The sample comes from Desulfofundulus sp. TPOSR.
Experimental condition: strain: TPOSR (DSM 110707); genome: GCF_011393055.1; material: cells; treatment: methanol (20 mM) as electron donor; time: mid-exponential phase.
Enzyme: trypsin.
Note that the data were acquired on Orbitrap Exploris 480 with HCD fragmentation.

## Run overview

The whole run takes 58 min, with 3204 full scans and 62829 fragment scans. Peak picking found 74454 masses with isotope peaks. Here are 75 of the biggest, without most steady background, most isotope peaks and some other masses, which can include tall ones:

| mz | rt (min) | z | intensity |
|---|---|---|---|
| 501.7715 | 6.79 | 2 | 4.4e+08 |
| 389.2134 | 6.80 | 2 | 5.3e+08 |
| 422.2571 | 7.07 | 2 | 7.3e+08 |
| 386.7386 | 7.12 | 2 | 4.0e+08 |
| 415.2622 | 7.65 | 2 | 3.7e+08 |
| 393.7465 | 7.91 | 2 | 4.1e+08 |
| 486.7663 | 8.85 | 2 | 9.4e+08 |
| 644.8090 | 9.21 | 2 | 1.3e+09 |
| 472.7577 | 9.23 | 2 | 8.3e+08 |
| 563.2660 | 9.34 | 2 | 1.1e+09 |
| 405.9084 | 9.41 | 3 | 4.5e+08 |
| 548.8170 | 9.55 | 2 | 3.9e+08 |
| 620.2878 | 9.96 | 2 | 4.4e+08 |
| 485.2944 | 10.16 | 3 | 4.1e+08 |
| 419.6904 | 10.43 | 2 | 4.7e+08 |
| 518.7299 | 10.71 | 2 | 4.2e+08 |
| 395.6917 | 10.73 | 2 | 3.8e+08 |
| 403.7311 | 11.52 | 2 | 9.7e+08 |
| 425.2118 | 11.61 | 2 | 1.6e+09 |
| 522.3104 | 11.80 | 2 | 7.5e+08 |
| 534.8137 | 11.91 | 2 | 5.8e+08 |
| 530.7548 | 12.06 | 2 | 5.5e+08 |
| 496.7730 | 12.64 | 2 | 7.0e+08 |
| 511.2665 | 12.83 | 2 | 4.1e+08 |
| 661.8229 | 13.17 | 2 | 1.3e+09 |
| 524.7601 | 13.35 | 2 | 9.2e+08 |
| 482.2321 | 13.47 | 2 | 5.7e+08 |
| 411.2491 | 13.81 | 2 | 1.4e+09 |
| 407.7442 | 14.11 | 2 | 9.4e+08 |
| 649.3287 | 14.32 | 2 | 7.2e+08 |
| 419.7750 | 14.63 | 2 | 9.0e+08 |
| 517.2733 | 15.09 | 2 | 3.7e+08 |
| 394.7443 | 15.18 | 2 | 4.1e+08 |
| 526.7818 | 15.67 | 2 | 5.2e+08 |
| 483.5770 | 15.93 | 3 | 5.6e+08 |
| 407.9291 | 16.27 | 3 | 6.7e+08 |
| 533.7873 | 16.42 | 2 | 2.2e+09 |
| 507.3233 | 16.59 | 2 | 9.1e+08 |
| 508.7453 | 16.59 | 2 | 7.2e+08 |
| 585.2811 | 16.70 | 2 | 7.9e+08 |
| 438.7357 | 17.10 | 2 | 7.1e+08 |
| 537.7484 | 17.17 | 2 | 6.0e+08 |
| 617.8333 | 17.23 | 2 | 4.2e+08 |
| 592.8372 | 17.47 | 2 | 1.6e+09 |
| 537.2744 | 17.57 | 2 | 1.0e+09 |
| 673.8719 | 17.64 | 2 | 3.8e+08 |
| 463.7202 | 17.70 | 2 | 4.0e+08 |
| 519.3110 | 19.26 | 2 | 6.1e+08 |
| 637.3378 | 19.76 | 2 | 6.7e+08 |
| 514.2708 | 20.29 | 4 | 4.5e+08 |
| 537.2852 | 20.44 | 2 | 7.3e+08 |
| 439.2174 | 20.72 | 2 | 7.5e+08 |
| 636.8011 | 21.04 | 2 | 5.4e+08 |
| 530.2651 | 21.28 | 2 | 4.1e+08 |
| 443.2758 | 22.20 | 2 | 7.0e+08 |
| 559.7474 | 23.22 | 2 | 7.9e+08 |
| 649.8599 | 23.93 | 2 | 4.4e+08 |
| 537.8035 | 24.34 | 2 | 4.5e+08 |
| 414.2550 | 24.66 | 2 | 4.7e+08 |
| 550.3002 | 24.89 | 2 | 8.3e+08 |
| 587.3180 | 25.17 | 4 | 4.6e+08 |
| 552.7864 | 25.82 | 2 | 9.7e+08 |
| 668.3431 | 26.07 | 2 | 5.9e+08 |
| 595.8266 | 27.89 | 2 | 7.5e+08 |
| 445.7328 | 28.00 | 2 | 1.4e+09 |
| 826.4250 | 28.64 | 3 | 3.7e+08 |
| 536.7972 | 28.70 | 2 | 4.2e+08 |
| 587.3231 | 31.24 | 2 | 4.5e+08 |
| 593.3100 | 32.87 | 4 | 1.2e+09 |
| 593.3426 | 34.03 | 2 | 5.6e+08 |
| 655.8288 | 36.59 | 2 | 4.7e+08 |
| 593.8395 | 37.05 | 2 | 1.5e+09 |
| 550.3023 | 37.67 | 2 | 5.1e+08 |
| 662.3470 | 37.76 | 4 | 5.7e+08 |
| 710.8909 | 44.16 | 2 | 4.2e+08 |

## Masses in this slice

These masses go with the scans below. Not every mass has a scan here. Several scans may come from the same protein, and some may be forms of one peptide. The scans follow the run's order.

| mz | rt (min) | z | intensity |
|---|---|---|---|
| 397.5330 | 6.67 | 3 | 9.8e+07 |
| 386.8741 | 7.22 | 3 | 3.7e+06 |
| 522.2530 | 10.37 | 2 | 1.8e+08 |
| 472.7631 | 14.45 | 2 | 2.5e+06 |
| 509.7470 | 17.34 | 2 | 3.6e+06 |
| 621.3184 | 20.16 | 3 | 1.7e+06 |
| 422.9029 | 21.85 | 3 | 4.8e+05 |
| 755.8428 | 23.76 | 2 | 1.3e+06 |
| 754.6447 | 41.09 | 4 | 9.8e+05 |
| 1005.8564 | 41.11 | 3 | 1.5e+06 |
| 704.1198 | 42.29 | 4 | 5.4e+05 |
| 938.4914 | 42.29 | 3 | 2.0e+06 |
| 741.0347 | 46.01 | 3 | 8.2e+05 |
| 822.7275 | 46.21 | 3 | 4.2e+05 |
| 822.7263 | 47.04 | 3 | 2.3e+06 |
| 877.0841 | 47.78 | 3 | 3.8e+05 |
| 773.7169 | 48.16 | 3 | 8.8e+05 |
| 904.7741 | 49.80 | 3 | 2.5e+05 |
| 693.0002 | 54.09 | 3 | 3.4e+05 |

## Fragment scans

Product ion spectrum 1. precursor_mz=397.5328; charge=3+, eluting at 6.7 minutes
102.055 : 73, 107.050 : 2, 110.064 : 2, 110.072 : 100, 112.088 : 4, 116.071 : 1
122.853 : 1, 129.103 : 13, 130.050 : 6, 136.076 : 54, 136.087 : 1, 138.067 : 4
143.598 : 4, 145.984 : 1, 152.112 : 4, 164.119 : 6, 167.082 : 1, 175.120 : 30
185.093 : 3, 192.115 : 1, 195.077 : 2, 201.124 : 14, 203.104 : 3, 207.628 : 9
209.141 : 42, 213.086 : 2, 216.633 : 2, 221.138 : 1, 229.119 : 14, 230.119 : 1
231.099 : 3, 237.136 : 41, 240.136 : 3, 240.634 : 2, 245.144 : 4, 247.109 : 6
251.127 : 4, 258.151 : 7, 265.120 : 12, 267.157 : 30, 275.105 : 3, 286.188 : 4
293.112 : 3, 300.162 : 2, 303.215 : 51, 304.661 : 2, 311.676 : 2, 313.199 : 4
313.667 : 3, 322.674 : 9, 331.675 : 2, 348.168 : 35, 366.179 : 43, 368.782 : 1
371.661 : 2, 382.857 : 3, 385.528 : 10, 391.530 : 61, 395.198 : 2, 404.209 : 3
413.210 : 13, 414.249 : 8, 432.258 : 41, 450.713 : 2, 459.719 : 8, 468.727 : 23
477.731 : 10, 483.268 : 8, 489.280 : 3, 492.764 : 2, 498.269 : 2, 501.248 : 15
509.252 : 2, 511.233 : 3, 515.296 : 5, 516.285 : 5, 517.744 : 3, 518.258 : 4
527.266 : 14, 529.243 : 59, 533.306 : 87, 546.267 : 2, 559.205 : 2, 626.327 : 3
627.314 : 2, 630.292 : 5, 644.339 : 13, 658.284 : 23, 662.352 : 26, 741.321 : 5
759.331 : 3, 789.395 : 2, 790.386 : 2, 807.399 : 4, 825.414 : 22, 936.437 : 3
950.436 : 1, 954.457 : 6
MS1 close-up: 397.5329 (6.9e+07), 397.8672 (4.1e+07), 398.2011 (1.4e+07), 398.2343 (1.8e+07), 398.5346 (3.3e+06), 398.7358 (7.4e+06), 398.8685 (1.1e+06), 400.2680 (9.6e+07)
Peak identities: {"y1": 175.12, "y2": 303.22, "y2^2": 152.11, "y3": 432.26, "y3^2": 216.63, "y4": 533.31, "y4^2": 267.16, "y5": 662.35, "y5^2": 331.68, "y6": 825.41, "y6^2": 413.21, "y7": 954.46, "y7^2": 477.73, "y8^2": 527.27, "b2": 237.14, "b3": 366.18, "b4": 529.24, "b5": 658.28, "b6": 759.33, "y2-NH3": 286.19, "y2-NH3^2": 143.60, "y3-H2O": 414.25, "y3-H2O^2": 207.63, "y4-H2O": 515.30, "y4-NH3": 516.29, "y4-H2O^2": 258.15, "y5-H2O": 644.34, "y5-H2O^2": 322.67, "y6-H2O": 807.40, "y6-H2O^2": 404.21, "y7-H2O^2": 468.73, "y8-H2O^2": 518.26, "b2-H2O^2": 110.06, "b3-H2O": 348.17, "b4-H2O": 511.23, "b6-H2O": 741.32, "a2": 209.14, "a4": 501.25, "a5": 630.29, "p-H2O^3": 391.53, "VE-CO internal": 201.12, "ET-CO internal": 203.10, "VE internal": 229.12, "ET internal": 231.10, "EY-CO internal": 265.12, "EY-H2O internal": 275.11, "EY internal": 293.11, "Imm-E": 102.06, "Imm-H": 110.07, "Imm-R-NH3": 112.09, "Imm-Y": 136.08}
Candidate: HVEYETEKR (99%)
Source protein: Elongation factor Tu (tuf, A0A1M6M036, Desulfofundulus thermosubterraneus)

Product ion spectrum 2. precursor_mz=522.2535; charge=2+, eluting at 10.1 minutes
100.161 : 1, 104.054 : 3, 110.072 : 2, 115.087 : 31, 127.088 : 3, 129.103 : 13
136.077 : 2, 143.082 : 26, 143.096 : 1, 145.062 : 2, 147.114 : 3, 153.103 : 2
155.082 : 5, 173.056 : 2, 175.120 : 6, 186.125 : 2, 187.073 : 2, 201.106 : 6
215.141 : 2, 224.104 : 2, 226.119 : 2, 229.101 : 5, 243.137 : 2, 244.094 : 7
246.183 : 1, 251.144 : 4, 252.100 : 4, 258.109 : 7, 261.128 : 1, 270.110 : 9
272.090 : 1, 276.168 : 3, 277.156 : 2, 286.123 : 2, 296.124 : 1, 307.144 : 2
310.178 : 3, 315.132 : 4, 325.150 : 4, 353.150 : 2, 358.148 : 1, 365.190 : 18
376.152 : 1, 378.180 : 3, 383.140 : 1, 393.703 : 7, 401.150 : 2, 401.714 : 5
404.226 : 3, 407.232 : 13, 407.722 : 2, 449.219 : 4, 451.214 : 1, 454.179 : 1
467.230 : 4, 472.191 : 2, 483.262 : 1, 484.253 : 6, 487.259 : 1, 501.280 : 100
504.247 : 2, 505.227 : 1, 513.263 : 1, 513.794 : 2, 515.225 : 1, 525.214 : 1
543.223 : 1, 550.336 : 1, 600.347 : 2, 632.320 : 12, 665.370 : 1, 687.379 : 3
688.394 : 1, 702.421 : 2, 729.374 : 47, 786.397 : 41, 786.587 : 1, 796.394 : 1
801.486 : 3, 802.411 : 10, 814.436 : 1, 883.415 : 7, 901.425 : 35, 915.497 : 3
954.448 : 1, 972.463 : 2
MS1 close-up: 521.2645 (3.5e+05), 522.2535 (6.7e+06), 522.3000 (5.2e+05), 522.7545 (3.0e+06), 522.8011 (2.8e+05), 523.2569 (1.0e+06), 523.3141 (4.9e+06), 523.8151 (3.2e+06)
Peak identities: {"y1": 175.12, "y2": 276.17, "y3": 404.23, "y4": 501.28, "y5": 632.32, "y6": 729.37, "y6^2": 365.19, "y7": 786.40, "y7^2": 393.70, "y8": 901.43, "y8^2": 451.21, "y9": 972.46, "b2": 143.08, "b3": 258.11, "b4": 315.13, "b6": 543.22, "y4-NH3": 484.25, "y8-H2O": 883.42, "y9-H2O": 954.45, "b6-H2O": 525.21, "a2": 115.09, "GP-CO internal": 127.09, "DG-CO internal": 145.06, "GP internal": 155.08, "DG internal": 173.06, "AD internal": 187.07, "PM-CO internal": 201.11, "PQ internal": 226.12, "PM internal": 229.10, "ADG internal": 244.09, "DGP internal": 270.11, "GPM internal": 286.12, "DGPM internal": 401.15, "Imm-M": 104.05}
Candidate: AADGPMPQTR (99%)
Source protein: Elongation factor Tu (tuf, A0A1M6M036, Desulfofundulus thermosubterraneus)

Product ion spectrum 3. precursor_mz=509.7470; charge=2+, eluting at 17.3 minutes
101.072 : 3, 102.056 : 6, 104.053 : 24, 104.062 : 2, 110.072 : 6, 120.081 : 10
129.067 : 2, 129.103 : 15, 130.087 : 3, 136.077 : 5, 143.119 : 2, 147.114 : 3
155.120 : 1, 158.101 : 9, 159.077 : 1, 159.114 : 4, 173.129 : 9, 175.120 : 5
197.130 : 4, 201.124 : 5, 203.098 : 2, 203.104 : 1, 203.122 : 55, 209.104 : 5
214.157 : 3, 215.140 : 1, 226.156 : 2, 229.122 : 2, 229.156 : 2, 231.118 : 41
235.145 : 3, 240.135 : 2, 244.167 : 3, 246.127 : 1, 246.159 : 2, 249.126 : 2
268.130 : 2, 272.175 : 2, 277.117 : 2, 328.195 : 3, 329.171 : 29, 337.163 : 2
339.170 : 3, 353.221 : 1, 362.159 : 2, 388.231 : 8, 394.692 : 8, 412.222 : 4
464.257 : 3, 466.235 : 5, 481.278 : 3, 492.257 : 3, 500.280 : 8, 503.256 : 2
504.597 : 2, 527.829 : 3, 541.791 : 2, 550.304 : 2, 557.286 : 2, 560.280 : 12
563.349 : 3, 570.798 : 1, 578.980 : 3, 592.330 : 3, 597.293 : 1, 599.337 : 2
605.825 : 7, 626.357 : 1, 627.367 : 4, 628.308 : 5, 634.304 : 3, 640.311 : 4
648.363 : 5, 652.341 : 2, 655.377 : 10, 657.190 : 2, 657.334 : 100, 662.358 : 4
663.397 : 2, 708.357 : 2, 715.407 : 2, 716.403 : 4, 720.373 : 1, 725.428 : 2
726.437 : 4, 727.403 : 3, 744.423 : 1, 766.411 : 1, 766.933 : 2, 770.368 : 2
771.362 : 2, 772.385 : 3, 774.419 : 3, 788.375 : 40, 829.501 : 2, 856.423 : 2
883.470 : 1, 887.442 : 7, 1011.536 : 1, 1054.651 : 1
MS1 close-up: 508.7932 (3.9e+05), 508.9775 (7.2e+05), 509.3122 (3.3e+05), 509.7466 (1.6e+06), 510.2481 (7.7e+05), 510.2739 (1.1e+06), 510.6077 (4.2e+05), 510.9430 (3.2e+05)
Peak identities: {"y1": 175.12, "y3": 388.23, "y4": 503.26, "y5": 560.28, "y6": 657.33, "y6^2": 329.17, "y7": 788.38, "y7^2": 394.69, "y8": 887.44, "b2": 231.12, "b3": 362.16, "y6-NH3": 640.31, "y7-H2O": 770.37, "a2": 203.12, "Imm-M": 104.05}
Candidate: MVMPGDNVR (99%)
Source protein: Elongation factor Tu (tuf, A0A1M6M036, Desulfofundulus thermosubterraneus)

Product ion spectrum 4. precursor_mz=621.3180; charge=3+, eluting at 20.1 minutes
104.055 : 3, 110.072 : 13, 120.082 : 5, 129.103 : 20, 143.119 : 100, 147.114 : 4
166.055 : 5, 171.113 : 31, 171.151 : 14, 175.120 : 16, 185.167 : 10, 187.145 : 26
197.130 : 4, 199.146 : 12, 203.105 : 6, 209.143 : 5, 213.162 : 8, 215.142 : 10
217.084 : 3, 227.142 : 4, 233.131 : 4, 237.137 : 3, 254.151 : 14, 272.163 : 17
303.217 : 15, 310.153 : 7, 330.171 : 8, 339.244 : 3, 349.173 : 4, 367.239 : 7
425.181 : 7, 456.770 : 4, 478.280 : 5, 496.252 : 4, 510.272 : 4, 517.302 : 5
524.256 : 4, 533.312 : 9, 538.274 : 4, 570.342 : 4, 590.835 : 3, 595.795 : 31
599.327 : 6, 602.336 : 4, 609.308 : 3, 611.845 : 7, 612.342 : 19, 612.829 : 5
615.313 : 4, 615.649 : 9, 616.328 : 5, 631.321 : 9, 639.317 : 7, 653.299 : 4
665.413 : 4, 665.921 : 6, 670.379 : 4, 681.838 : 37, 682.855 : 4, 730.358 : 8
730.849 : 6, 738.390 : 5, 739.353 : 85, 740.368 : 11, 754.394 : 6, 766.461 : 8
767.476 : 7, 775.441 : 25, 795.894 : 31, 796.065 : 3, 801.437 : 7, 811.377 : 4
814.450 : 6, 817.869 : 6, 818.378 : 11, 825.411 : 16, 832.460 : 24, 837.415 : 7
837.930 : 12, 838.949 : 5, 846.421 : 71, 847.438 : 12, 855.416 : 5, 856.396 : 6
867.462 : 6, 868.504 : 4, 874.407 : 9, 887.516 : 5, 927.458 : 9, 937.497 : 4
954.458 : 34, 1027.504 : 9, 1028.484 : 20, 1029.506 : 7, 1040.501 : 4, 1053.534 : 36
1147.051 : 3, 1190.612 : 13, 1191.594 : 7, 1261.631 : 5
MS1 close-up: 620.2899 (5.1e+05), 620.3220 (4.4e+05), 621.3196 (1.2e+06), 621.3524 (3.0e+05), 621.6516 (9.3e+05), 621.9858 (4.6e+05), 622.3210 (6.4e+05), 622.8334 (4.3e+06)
Compared with scan 1, the neutral mass is about 671.36 Da heavier. Shared peaks include scan 1's y1, y2, y4, y6 and y7.
Peak identities: {"y1": 175.12, "y2": 303.22, "y4": 533.31, "y6": 825.41, "y7": 954.46, "y8": 1053.53, "y9": 1190.61, "y9^2": 595.80, "y10": 1261.63, "y10^2": 631.32, "y11^2": 681.84, "y12^2": 739.35, "y13^2": 795.89, "y14^2": 846.42, "b2": 171.11, "b3": 272.16, "y12-H2O^2": 730.36, "y12-NH3^2": 730.85, "y14-H2O^2": 837.42, "b3-H2O": 254.15, "b4-H2O": 367.24, "b10-H2O^2": 510.27, "a2": 143.12, "p-H2O^3": 615.31, "p-NH3^3": 615.65, "IT-CO internal": 187.15, "IT-H2O internal": 197.13, "HV-CO internal": 209.14, "IT internal": 215.14, "N[Deamidated]T internal": 217.08, "HV internal": 237.14, "TAH internal": 310.15, "TIN[Deamidated] internal": 330.17, "N[Deamidated]TAH internal": 425.18, "Imm-H": 110.07}
Candidate: GITIN[Deamidated]TAHVEYETEKR (99%)
Source protein: Elongation factor Tu (tuf, A0A1M6M036, Desulfofundulus thermosubterraneus)

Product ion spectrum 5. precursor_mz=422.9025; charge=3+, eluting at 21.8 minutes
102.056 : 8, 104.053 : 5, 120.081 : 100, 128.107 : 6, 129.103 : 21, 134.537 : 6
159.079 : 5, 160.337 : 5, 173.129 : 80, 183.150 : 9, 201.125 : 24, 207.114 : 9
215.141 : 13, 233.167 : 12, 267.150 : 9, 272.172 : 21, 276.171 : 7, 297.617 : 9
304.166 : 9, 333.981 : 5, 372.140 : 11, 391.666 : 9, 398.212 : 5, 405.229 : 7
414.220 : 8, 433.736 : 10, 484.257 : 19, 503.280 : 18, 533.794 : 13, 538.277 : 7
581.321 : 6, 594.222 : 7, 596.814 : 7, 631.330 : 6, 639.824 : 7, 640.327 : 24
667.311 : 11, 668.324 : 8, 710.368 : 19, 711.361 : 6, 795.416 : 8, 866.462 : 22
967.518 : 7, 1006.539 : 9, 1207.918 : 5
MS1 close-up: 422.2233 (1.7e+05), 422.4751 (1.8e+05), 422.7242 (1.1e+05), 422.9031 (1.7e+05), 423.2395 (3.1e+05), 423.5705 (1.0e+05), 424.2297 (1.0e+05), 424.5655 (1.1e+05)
Peak identities: {"y4": 581.32, "y5": 710.37, "y6^2": 405.23, "y7": 866.46, "y7^2": 433.74, "y8": 967.52, "y8^2": 484.26, "y9^2": 533.79, "b2": 201.13, "y1-H2O": 129.10, "a2": 173.13, "TG internal": 159.08, "Imm-E": 102.06, "Imm-M": 104.05, "Imm-F": 120.08}
Candidate: TVVTGVEMFRK (99%)
Source protein: Elongation factor Tu (tuf, A0A1M6M036, Desulfofundulus thermosubterraneus)

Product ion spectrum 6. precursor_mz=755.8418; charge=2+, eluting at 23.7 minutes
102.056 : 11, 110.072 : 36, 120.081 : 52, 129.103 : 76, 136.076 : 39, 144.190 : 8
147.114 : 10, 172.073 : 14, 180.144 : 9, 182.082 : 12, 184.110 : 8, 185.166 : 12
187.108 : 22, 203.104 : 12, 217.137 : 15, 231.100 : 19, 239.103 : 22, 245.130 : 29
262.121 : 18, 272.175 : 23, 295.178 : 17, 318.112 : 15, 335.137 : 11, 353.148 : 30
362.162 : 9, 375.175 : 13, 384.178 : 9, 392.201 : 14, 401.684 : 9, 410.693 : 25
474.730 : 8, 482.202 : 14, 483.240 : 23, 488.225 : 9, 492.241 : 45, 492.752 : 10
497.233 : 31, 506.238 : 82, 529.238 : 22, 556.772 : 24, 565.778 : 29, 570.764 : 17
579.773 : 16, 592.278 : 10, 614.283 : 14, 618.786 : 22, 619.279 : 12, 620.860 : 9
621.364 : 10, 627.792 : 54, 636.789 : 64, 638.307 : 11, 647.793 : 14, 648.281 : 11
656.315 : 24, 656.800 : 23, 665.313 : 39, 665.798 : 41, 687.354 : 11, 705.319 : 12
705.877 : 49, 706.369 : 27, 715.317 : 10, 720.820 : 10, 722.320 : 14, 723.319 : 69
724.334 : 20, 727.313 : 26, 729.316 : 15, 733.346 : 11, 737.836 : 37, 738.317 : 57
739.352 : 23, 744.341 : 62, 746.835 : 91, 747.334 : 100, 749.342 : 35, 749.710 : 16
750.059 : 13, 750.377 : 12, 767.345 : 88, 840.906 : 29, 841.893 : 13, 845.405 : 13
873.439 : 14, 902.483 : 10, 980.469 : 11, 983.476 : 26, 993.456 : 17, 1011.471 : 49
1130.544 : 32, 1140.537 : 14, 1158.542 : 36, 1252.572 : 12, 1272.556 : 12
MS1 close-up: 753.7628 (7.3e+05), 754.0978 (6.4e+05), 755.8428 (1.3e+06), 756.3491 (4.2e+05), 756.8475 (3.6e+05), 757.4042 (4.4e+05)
Peak identities: {"y1": 182.08, "y2": 239.10, "y3": 353.15, "y6": 744.34, "y11": 1252.57, "b5": 529.24, "b7": 767.35, "b7^2": 384.18, "b9": 1011.47, "b9^2": 506.24, "b10": 1158.54, "b10^2": 579.77, "b11": 1272.56, "b11^2": 636.79, "b12^2": 665.31, "y3-H2O": 335.14, "y4-H2O": 482.20, "y6-NH3": 727.31, "b6-H2O": 648.28, "b7-H2O": 749.34, "b7-H2O^2": 375.18, "b9-H2O": 993.46, "b9-H2O^2": 497.23, "b10-H2O": 1140.54, "b10-H2O^2": 570.76, "b11-H2O^2": 627.79, "b12-NH3^2": 656.80, "a1": 102.06, "a2": 231.10, "a7": 739.35, "a9": 983.48, "a10": 1130.54, "p-H2O^2": 746.84, "p-NH3^2": 747.33, "NG internal": 172.07, "PF-CO internal": 217.14, "PF internal": 245.13, "FN internal": 262.12, "PFF internal": 392.20, "HTPF internal": 483.24, "Imm-H": 110.07, "Imm-F": 120.08, "Imm-Y": 136.08}
Candidate: EEGGRHTPFFNGY (99%)
Source protein: Elongation factor Tu (tuf, A0A1M6M036, Desulfofundulus thermosubterraneus)

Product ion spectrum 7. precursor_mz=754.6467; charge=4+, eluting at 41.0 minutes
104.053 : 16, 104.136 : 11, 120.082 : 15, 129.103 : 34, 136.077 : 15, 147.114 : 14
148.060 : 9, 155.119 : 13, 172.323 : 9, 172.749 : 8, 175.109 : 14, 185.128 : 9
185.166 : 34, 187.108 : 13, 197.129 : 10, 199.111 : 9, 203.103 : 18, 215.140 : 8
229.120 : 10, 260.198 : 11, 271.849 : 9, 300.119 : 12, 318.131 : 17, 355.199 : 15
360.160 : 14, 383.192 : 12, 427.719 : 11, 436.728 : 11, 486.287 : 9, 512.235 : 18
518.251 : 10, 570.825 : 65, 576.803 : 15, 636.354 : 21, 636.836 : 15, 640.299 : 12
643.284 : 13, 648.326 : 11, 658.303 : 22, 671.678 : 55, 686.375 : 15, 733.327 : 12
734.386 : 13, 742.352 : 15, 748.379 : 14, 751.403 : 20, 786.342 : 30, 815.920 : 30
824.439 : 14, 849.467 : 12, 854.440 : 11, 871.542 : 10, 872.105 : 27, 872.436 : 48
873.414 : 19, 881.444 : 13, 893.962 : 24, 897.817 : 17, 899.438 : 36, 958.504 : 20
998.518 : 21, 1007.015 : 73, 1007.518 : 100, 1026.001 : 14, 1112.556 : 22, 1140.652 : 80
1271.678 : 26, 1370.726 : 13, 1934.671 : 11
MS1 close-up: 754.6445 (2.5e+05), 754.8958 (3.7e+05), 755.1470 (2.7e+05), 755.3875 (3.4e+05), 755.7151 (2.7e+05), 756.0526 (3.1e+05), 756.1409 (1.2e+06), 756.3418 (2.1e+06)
Peak identities: {"y1": 147.11, "y2": 260.20, "y7": 871.54, "y10": 1140.65, "y10^2": 570.83, "y11": 1271.68, "y11^2": 636.35, "y13^2": 751.40, "y14^2": 815.92, "y16^2": 893.96, "y18^2": 1007.02, "y18^3": 671.68, "b2": 203.10, "b3": 318.13, "b5": 518.25, "y1-H2O": 129.10, "b3-H2O": 300.12, "b7-H2O": 658.30, "b9-H2O": 872.44, "a2": 175.11, "TI-H2O internal": 197.13, "TI internal": 215.14, "VE internal": 229.12, "VEM internal": 360.16, "PEGV internal": 383.19, "PEGVE internal": 512.24, "Imm-M": 104.05, "y18^2 M+1": 1007.52}
Candidate: TTDVTGTITLPEGVEMVMPGDNVRLEIK (90%)
Source protein: Elongation factor Tu (tuf, A0A1M6M036, Desulfofundulus thermosubterraneus)

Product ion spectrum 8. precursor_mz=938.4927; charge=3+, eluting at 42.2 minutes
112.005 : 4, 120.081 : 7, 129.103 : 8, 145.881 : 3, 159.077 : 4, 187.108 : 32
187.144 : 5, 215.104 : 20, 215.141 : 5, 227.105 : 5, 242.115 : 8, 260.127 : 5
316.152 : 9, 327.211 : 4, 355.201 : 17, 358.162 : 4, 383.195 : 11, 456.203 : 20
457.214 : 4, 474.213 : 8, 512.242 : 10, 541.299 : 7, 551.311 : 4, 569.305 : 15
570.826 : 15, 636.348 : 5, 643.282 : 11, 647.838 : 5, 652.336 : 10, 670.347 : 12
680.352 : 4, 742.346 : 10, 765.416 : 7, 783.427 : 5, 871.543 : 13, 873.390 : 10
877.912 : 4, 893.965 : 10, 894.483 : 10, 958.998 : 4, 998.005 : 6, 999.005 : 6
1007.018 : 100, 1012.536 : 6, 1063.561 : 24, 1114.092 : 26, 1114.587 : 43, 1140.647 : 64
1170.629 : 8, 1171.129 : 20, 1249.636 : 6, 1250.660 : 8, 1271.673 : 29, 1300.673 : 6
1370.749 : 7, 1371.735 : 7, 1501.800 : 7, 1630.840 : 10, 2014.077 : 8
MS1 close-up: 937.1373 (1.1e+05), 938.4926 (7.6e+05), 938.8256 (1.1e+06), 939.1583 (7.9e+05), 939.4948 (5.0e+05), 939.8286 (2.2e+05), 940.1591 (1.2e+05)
Compared with scan 7, this peptide measures about 202.10 Da lighter. Shared peaks include that scan's y7, y10, y10^2, y11, y11^2, y16^2 and y18^2. Shifted by that mass: that scan's b5 to 316.15 (b3 here).
Peak identities: {"y7": 871.54, "y10": 1140.65, "y10^2": 570.83, "y11": 1271.67, "y11^2": 636.35, "y12": 1370.75, "y13": 1501.80, "y14": 1630.84, "y16^2": 893.97, "y18^2": 1007.02, "y19^2": 1063.56, "y20^2": 1114.09, "y21^2": 1170.63, "b2": 215.10, "b3": 316.15, "y1-H2O": 129.10, "y18-H2O^2": 998.01, "b6-H2O": 569.31, "b7-H2O": 670.35, "b8-H2O": 783.43, "a2": 187.11, "TG internal": 159.08, "TI-CO internal": 187.14, "TI internal": 215.14, "PE internal": 227.11, "TGT-H2O internal": 242.12, "TGT internal": 260.13, "PEGV internal": 383.20, "PEGVE internal": 512.24, "PEGVEM internal": 643.28, "y20^2 M+1": 1114.59, "y21^2 M+1": 1171.13}
Candidate: DVTGTITLPEGVEMVMPGDNVRLEIK (99%)
Source protein: Elongation factor Tu (tuf, A0A1M6M036, Desulfofundulus thermosubterraneus)

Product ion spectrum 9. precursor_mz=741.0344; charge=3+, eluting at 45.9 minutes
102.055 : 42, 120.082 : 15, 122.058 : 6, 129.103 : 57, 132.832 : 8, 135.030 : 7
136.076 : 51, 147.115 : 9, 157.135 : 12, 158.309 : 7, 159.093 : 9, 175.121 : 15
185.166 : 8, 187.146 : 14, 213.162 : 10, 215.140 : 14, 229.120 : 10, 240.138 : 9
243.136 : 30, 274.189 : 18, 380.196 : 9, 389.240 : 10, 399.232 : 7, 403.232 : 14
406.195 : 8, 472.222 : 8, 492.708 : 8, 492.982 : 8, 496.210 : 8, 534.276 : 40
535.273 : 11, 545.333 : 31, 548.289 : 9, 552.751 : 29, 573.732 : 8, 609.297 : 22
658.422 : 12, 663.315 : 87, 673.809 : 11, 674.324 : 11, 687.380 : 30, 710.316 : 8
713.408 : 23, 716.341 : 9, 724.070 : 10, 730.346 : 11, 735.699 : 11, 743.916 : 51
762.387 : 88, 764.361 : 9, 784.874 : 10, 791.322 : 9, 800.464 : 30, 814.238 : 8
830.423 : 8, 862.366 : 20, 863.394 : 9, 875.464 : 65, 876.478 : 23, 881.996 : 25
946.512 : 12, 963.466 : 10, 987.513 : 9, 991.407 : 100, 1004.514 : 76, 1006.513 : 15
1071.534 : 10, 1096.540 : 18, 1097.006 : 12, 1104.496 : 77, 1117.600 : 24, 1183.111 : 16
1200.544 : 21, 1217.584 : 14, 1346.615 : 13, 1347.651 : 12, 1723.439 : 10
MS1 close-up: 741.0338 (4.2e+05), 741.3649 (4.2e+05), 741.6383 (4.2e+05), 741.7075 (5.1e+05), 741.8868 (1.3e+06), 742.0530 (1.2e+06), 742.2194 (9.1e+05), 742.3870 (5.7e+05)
Peak identities: {"y1": 175.12, "y2": 274.19, "y3": 403.23, "y4": 534.28, "y5": 663.32, "y6": 762.39, "y7": 875.46, "y8": 1004.51, "y9": 1117.60, "b7": 791.32, "b8": 862.37, "b9": 991.41, "b9^2": 496.21, "b10": 1104.50, "b10^2": 552.75, "b11": 1217.58, "b11^2": 609.30, "b12": 1346.62, "b12^2": 673.81, "b13^2": 730.35, "b11-NH3": 1200.54, "LV-CO internal": 185.17, "LV internal": 213.16, "EL-CO internal": 215.14, "VE internal": 229.12, "EL internal": 243.14, "Imm-E": 102.06}
Candidate: KADM[Oxidation]VDDAELLELVEMEVR (99%)
Source protein: Elongation factor Tu (tuf, A0A1M6M036, Desulfofundulus thermosubterraneus)

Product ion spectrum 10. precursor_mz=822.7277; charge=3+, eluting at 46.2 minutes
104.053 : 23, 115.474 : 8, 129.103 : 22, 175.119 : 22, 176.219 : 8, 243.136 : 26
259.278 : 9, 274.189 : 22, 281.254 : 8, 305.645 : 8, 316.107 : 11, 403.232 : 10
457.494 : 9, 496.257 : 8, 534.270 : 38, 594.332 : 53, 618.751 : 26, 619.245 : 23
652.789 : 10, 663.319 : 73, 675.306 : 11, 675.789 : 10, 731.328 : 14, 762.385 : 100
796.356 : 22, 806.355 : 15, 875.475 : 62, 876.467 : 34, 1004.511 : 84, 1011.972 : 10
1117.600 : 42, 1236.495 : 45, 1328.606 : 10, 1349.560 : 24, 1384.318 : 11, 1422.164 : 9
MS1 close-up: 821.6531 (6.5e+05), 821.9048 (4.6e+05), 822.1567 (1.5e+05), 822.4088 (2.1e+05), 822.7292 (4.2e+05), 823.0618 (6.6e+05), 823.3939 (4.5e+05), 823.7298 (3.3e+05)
Peak identities: {"y1": 175.12, "y2": 274.19, "y3": 403.23, "y4": 534.27, "y5": 663.32, "y6": 762.39, "y7": 875.48, "y8": 1004.51, "y9": 1117.60, "b7": 806.36, "b11": 1236.50, "b11^2": 618.75, "b14^2": 796.36, "EL internal": 243.14, "Imm-M": 104.05}
Candidate: M[Oxidation]NKADMVDDAELLELVEMEVR (50%) / MNKADM[Oxidation]VDDAELLELVEMEVR (50%)
Source protein: Elongation factor Tu (tuf, A0A1M6M036, Desulfofundulus thermosubterraneus)

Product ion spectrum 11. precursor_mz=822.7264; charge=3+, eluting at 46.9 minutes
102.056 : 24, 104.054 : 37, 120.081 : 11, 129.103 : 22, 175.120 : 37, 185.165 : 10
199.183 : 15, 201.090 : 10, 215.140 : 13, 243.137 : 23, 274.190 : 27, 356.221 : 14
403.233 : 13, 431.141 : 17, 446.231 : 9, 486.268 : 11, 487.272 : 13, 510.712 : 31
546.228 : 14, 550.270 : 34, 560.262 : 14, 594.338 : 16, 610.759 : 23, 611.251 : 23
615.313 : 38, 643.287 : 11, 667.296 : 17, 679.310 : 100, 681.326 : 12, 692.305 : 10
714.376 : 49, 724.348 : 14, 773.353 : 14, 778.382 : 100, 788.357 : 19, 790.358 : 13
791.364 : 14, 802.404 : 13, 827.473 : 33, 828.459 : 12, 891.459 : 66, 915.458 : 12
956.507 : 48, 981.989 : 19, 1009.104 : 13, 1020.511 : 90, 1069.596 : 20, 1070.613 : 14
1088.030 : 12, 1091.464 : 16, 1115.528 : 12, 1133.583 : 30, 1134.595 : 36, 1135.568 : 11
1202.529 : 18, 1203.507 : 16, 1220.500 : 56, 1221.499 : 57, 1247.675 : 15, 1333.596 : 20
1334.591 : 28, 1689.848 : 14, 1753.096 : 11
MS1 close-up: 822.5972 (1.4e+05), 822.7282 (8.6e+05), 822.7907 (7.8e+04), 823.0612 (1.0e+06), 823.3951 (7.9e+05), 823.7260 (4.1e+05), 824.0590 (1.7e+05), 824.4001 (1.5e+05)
Relative to scan 9, this peptide measures about 245.08 Da heavier. Shared peaks include scan 9's y1, y2 and y3.
Peak identities: {"y1": 175.12, "y2": 274.19, "y3": 403.23, "y4": 550.27, "y5": 679.31, "y6": 778.38, "y7": 891.46, "y7^2": 446.23, "y8": 1020.51, "y9": 1133.58, "b5": 560.26, "b7": 790.36, "b9^2": 510.71, "b10": 1091.46, "b10^2": 546.23, "b11": 1220.50, "b11^2": 610.76, "b12": 1333.60, "b12^2": 667.30, "b14^2": 788.36, "y4-CH4SO": 486.27, "y5-CH4SO": 615.31, "y7-CH4SO": 827.47, "y8-CH4SO": 956.51, "y9-CH4SO": 1069.60, "AE internal": 201.09, "EL-CO internal": 215.14, "EL internal": 243.14, "ELL internal": 356.22, "DDAE internal": 431.14, "Imm-E": 102.06, "Imm-M": 104.05, "y9 M+1": 1134.60, "b11 M+1": 1221.50, "b12 M+1": 1334.59}
Candidate: MNKADMVDDAELLELVEM[Oxidation]EVR (99%)
Source protein: Elongation factor Tu (tuf, A0A1M6M036, Desulfofundulus thermosubterraneus)

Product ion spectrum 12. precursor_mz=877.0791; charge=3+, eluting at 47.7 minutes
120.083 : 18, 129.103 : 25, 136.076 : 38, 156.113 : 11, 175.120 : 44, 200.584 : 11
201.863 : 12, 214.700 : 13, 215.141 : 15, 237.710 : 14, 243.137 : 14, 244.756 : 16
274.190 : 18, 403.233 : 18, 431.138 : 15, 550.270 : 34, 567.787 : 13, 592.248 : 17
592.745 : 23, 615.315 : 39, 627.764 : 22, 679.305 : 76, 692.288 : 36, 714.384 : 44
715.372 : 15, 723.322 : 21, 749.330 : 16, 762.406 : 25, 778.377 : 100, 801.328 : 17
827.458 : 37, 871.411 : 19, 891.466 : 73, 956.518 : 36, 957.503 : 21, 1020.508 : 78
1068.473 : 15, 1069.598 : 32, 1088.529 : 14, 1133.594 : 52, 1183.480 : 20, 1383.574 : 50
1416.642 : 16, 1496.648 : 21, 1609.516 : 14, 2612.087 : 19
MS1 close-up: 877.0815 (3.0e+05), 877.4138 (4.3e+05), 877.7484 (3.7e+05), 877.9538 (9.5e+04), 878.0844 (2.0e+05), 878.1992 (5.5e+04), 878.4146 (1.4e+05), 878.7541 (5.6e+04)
Compared with scan 11, the neutral mass is about 163.06 Da heavier. Shared peaks include that scan's y2, y3, y4, y5, y6, y7, y8 and y9. Shifted by that mass, divided by the ion's charge: that scan's b5 to 723.32 (b6 here), b9^2 to 592.25 (b10^2 here), b10^2 to 627.76 (b11^2 here), b11 to 1383.57 (b12 here), b11^2 to 692.29 (b12^2 here).
Peak identities: {"y1": 175.12, "y2": 274.19, "y3": 403.23, "y4": 550.27, "y5": 679.31, "y6": 778.38, "y7": 891.47, "y8": 1020.51, "y9": 1133.59, "b6": 723.32, "b10": 1183.48, "b10^2": 592.25, "b11^2": 627.76, "b12": 1383.57, "b12^2": 692.29, "b13": 1496.65, "y5-CH4SO": 615.32, "y6-CH4SO": 714.38, "y9-CH4SO": 1069.60, "y12-NH3^2": 715.37, "p-NH3^3": 871.41, "EL-CO internal": 215.14, "EL internal": 243.14, "Imm-Y": 136.08, "b10^2 M+1": 592.75}
Candidate: YMNKADMVDDAELLELVEM[Oxidation]EVR (99%)
Source protein: Elongation factor Tu (tuf, A0A1M6M036, Desulfofundulus thermosubterraneus)

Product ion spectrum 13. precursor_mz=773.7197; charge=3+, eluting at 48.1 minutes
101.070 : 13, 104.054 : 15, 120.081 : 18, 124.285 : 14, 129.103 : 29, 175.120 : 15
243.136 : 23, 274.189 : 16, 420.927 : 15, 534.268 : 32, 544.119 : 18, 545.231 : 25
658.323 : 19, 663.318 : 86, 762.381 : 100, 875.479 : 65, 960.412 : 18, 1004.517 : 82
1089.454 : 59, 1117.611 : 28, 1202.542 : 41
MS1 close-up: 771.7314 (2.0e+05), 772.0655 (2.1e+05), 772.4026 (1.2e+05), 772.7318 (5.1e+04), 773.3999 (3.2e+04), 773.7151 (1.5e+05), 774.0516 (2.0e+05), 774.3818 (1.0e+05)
Compared with scan 9, the neutral mass is about 98.06 Da heavier. Recurring here: scan 9's y1, y2, y4, y5, y6, y7, y8 and y9. Shifted by that mass, divided by the ion's charge: scan 9's b8 to 960.41 (b9 here), b9 to 1089.45 (b10 here), b9^2 to 545.23 (b10^2 here), b10 to 1202.54 (b11 here), b11^2 to 658.32 (b12^2 here).
Peak identities: {"y1": 175.12, "y2": 274.19, "y4": 534.27, "y5": 663.32, "y6": 762.38, "y7": 875.48, "y8": 1004.52, "y9": 1117.61, "b9": 960.41, "b10": 1089.45, "b10^2": 545.23, "b11": 1202.54, "b12^2": 658.32, "EL internal": 243.14, "Imm-M": 104.05}
Candidate: NKADMVDDAELLELVEMEVR (98%)
Source protein: Elongation factor Tu (tuf, A0A1M6M036, Desulfofundulus thermosubterraneus)

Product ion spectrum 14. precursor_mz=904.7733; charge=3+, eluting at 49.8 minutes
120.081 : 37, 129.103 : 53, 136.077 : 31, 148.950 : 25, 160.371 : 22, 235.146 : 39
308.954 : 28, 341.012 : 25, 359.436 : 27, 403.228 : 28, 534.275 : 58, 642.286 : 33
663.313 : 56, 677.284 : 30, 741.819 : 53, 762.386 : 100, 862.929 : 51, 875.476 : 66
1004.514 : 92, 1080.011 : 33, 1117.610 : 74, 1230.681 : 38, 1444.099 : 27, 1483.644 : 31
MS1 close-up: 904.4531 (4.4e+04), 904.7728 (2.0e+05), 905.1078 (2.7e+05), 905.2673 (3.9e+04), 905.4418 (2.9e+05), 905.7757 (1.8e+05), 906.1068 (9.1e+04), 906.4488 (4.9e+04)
Against scan 13, this peptide measures about 393.16 Da heavier. Recurring here: scan 13's y4, y5, y6, y7, y8 and y9. Moved by the same mass, divided by the ion's charge: scan 13's b10^2 to 741.82 (b13^2 here).
Peak identities: {"y3": 403.23, "y4": 534.28, "y5": 663.31, "y6": 762.39, "y7": 875.48, "y8": 1004.51, "y9": 1117.61, "y10": 1230.68, "b12^2": 677.28, "b13^2": 741.82, "a2": 235.15, "Imm-Y": 136.08}
Candidate: VYMNKADMVDDAELLELVEMEVR (90%)
Source protein: Elongation factor Tu (tuf, A0A1M6M036, Desulfofundulus thermosubterraneus)

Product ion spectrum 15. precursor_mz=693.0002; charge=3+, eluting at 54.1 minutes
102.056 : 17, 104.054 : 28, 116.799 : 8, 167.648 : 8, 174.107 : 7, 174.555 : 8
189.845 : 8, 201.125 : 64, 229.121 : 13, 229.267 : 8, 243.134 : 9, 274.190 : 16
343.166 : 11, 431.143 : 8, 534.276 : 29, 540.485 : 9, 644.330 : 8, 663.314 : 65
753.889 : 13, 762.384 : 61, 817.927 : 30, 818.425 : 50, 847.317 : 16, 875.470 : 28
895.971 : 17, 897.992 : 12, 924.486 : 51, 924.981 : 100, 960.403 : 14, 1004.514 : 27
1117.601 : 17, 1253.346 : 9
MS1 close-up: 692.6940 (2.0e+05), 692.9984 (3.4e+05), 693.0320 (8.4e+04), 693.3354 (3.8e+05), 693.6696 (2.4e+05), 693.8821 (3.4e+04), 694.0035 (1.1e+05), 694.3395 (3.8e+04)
Compared with scan 13, the neutral mass is about 242.16 Da lighter. The peaks in common include that scan's y2, y4, y5, y6, y7, y8 and y9. Moved by the same mass: that scan's b11 to 960.40 (b9 here).
Peak identities: {"y2": 274.19, "y4": 534.28, "y5": 663.31, "y6": 762.38, "y7": 875.47, "y8": 1004.51, "y9": 1117.60, "b8": 847.32, "b9": 960.40, "DDAE internal": 431.14, "Imm-E": 102.06, "Imm-M": 104.05}
Candidate: ADMVDDAELLELVEMEVR (90%)
Source protein: Elongation factor Tu (tuf, A0A1M6M036, Desulfofundulus thermosubterraneus)

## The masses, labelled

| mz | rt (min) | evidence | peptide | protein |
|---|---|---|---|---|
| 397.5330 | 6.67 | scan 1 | HVEYETEKR | tuf |
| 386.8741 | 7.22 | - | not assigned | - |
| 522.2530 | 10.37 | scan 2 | AADGPMPQTR | tuf |
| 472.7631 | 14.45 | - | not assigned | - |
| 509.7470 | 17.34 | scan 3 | MVMPGDNVR | tuf |
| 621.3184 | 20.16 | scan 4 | GITIN[Deamidated]TAHVEYETEKR | tuf |
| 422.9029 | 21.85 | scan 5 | TVVTGVEMFRK | tuf |
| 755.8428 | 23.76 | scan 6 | EEGGRHTPFFNGY | tuf |
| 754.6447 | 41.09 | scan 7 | TTDVTGTITLPEGVEMVMPGDNVRLEIK | tuf |
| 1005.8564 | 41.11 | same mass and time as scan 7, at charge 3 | TTDVTGTITLPEGVEMVMPGDNVRLEIK | tuf |
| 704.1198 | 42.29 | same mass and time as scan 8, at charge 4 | DVTGTITLPEGVEMVMPGDNVRLEIK | tuf |
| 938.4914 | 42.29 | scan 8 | DVTGTITLPEGVEMVMPGDNVRLEIK | tuf |
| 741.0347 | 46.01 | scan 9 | KADM[Oxidation]VDDAELLELVEMEVR | tuf |
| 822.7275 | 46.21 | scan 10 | M[Oxidation]NKADMVDDAELLELVEMEVR (site uncertain) | tuf |
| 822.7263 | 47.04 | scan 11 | MNKADMVDDAELLELVEM[Oxidation]EVR | tuf |
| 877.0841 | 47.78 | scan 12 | YMNKADMVDDAELLELVEM[Oxidation]EVR | tuf |
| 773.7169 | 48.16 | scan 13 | NKADMVDDAELLELVEMEVR | tuf |
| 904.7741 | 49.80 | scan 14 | VYMNKADMVDDAELLELVEMEVR | tuf |
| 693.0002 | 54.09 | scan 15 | ADMVDDAELLELVEMEVR | tuf |

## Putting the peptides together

- Scans 1, 2, 3, 4, 5, 6, 7, 8, 9, 10, 11, 12, 13, 14 and 15: 14 peptides of Elongation factor Tu (tuf, A0A1M6M036, Desulfofundulus thermosubterraneus). These scans cover residues 60-75, 108-117, 133-155, 260-270, 321-333 and 341-368 of its 400 residues.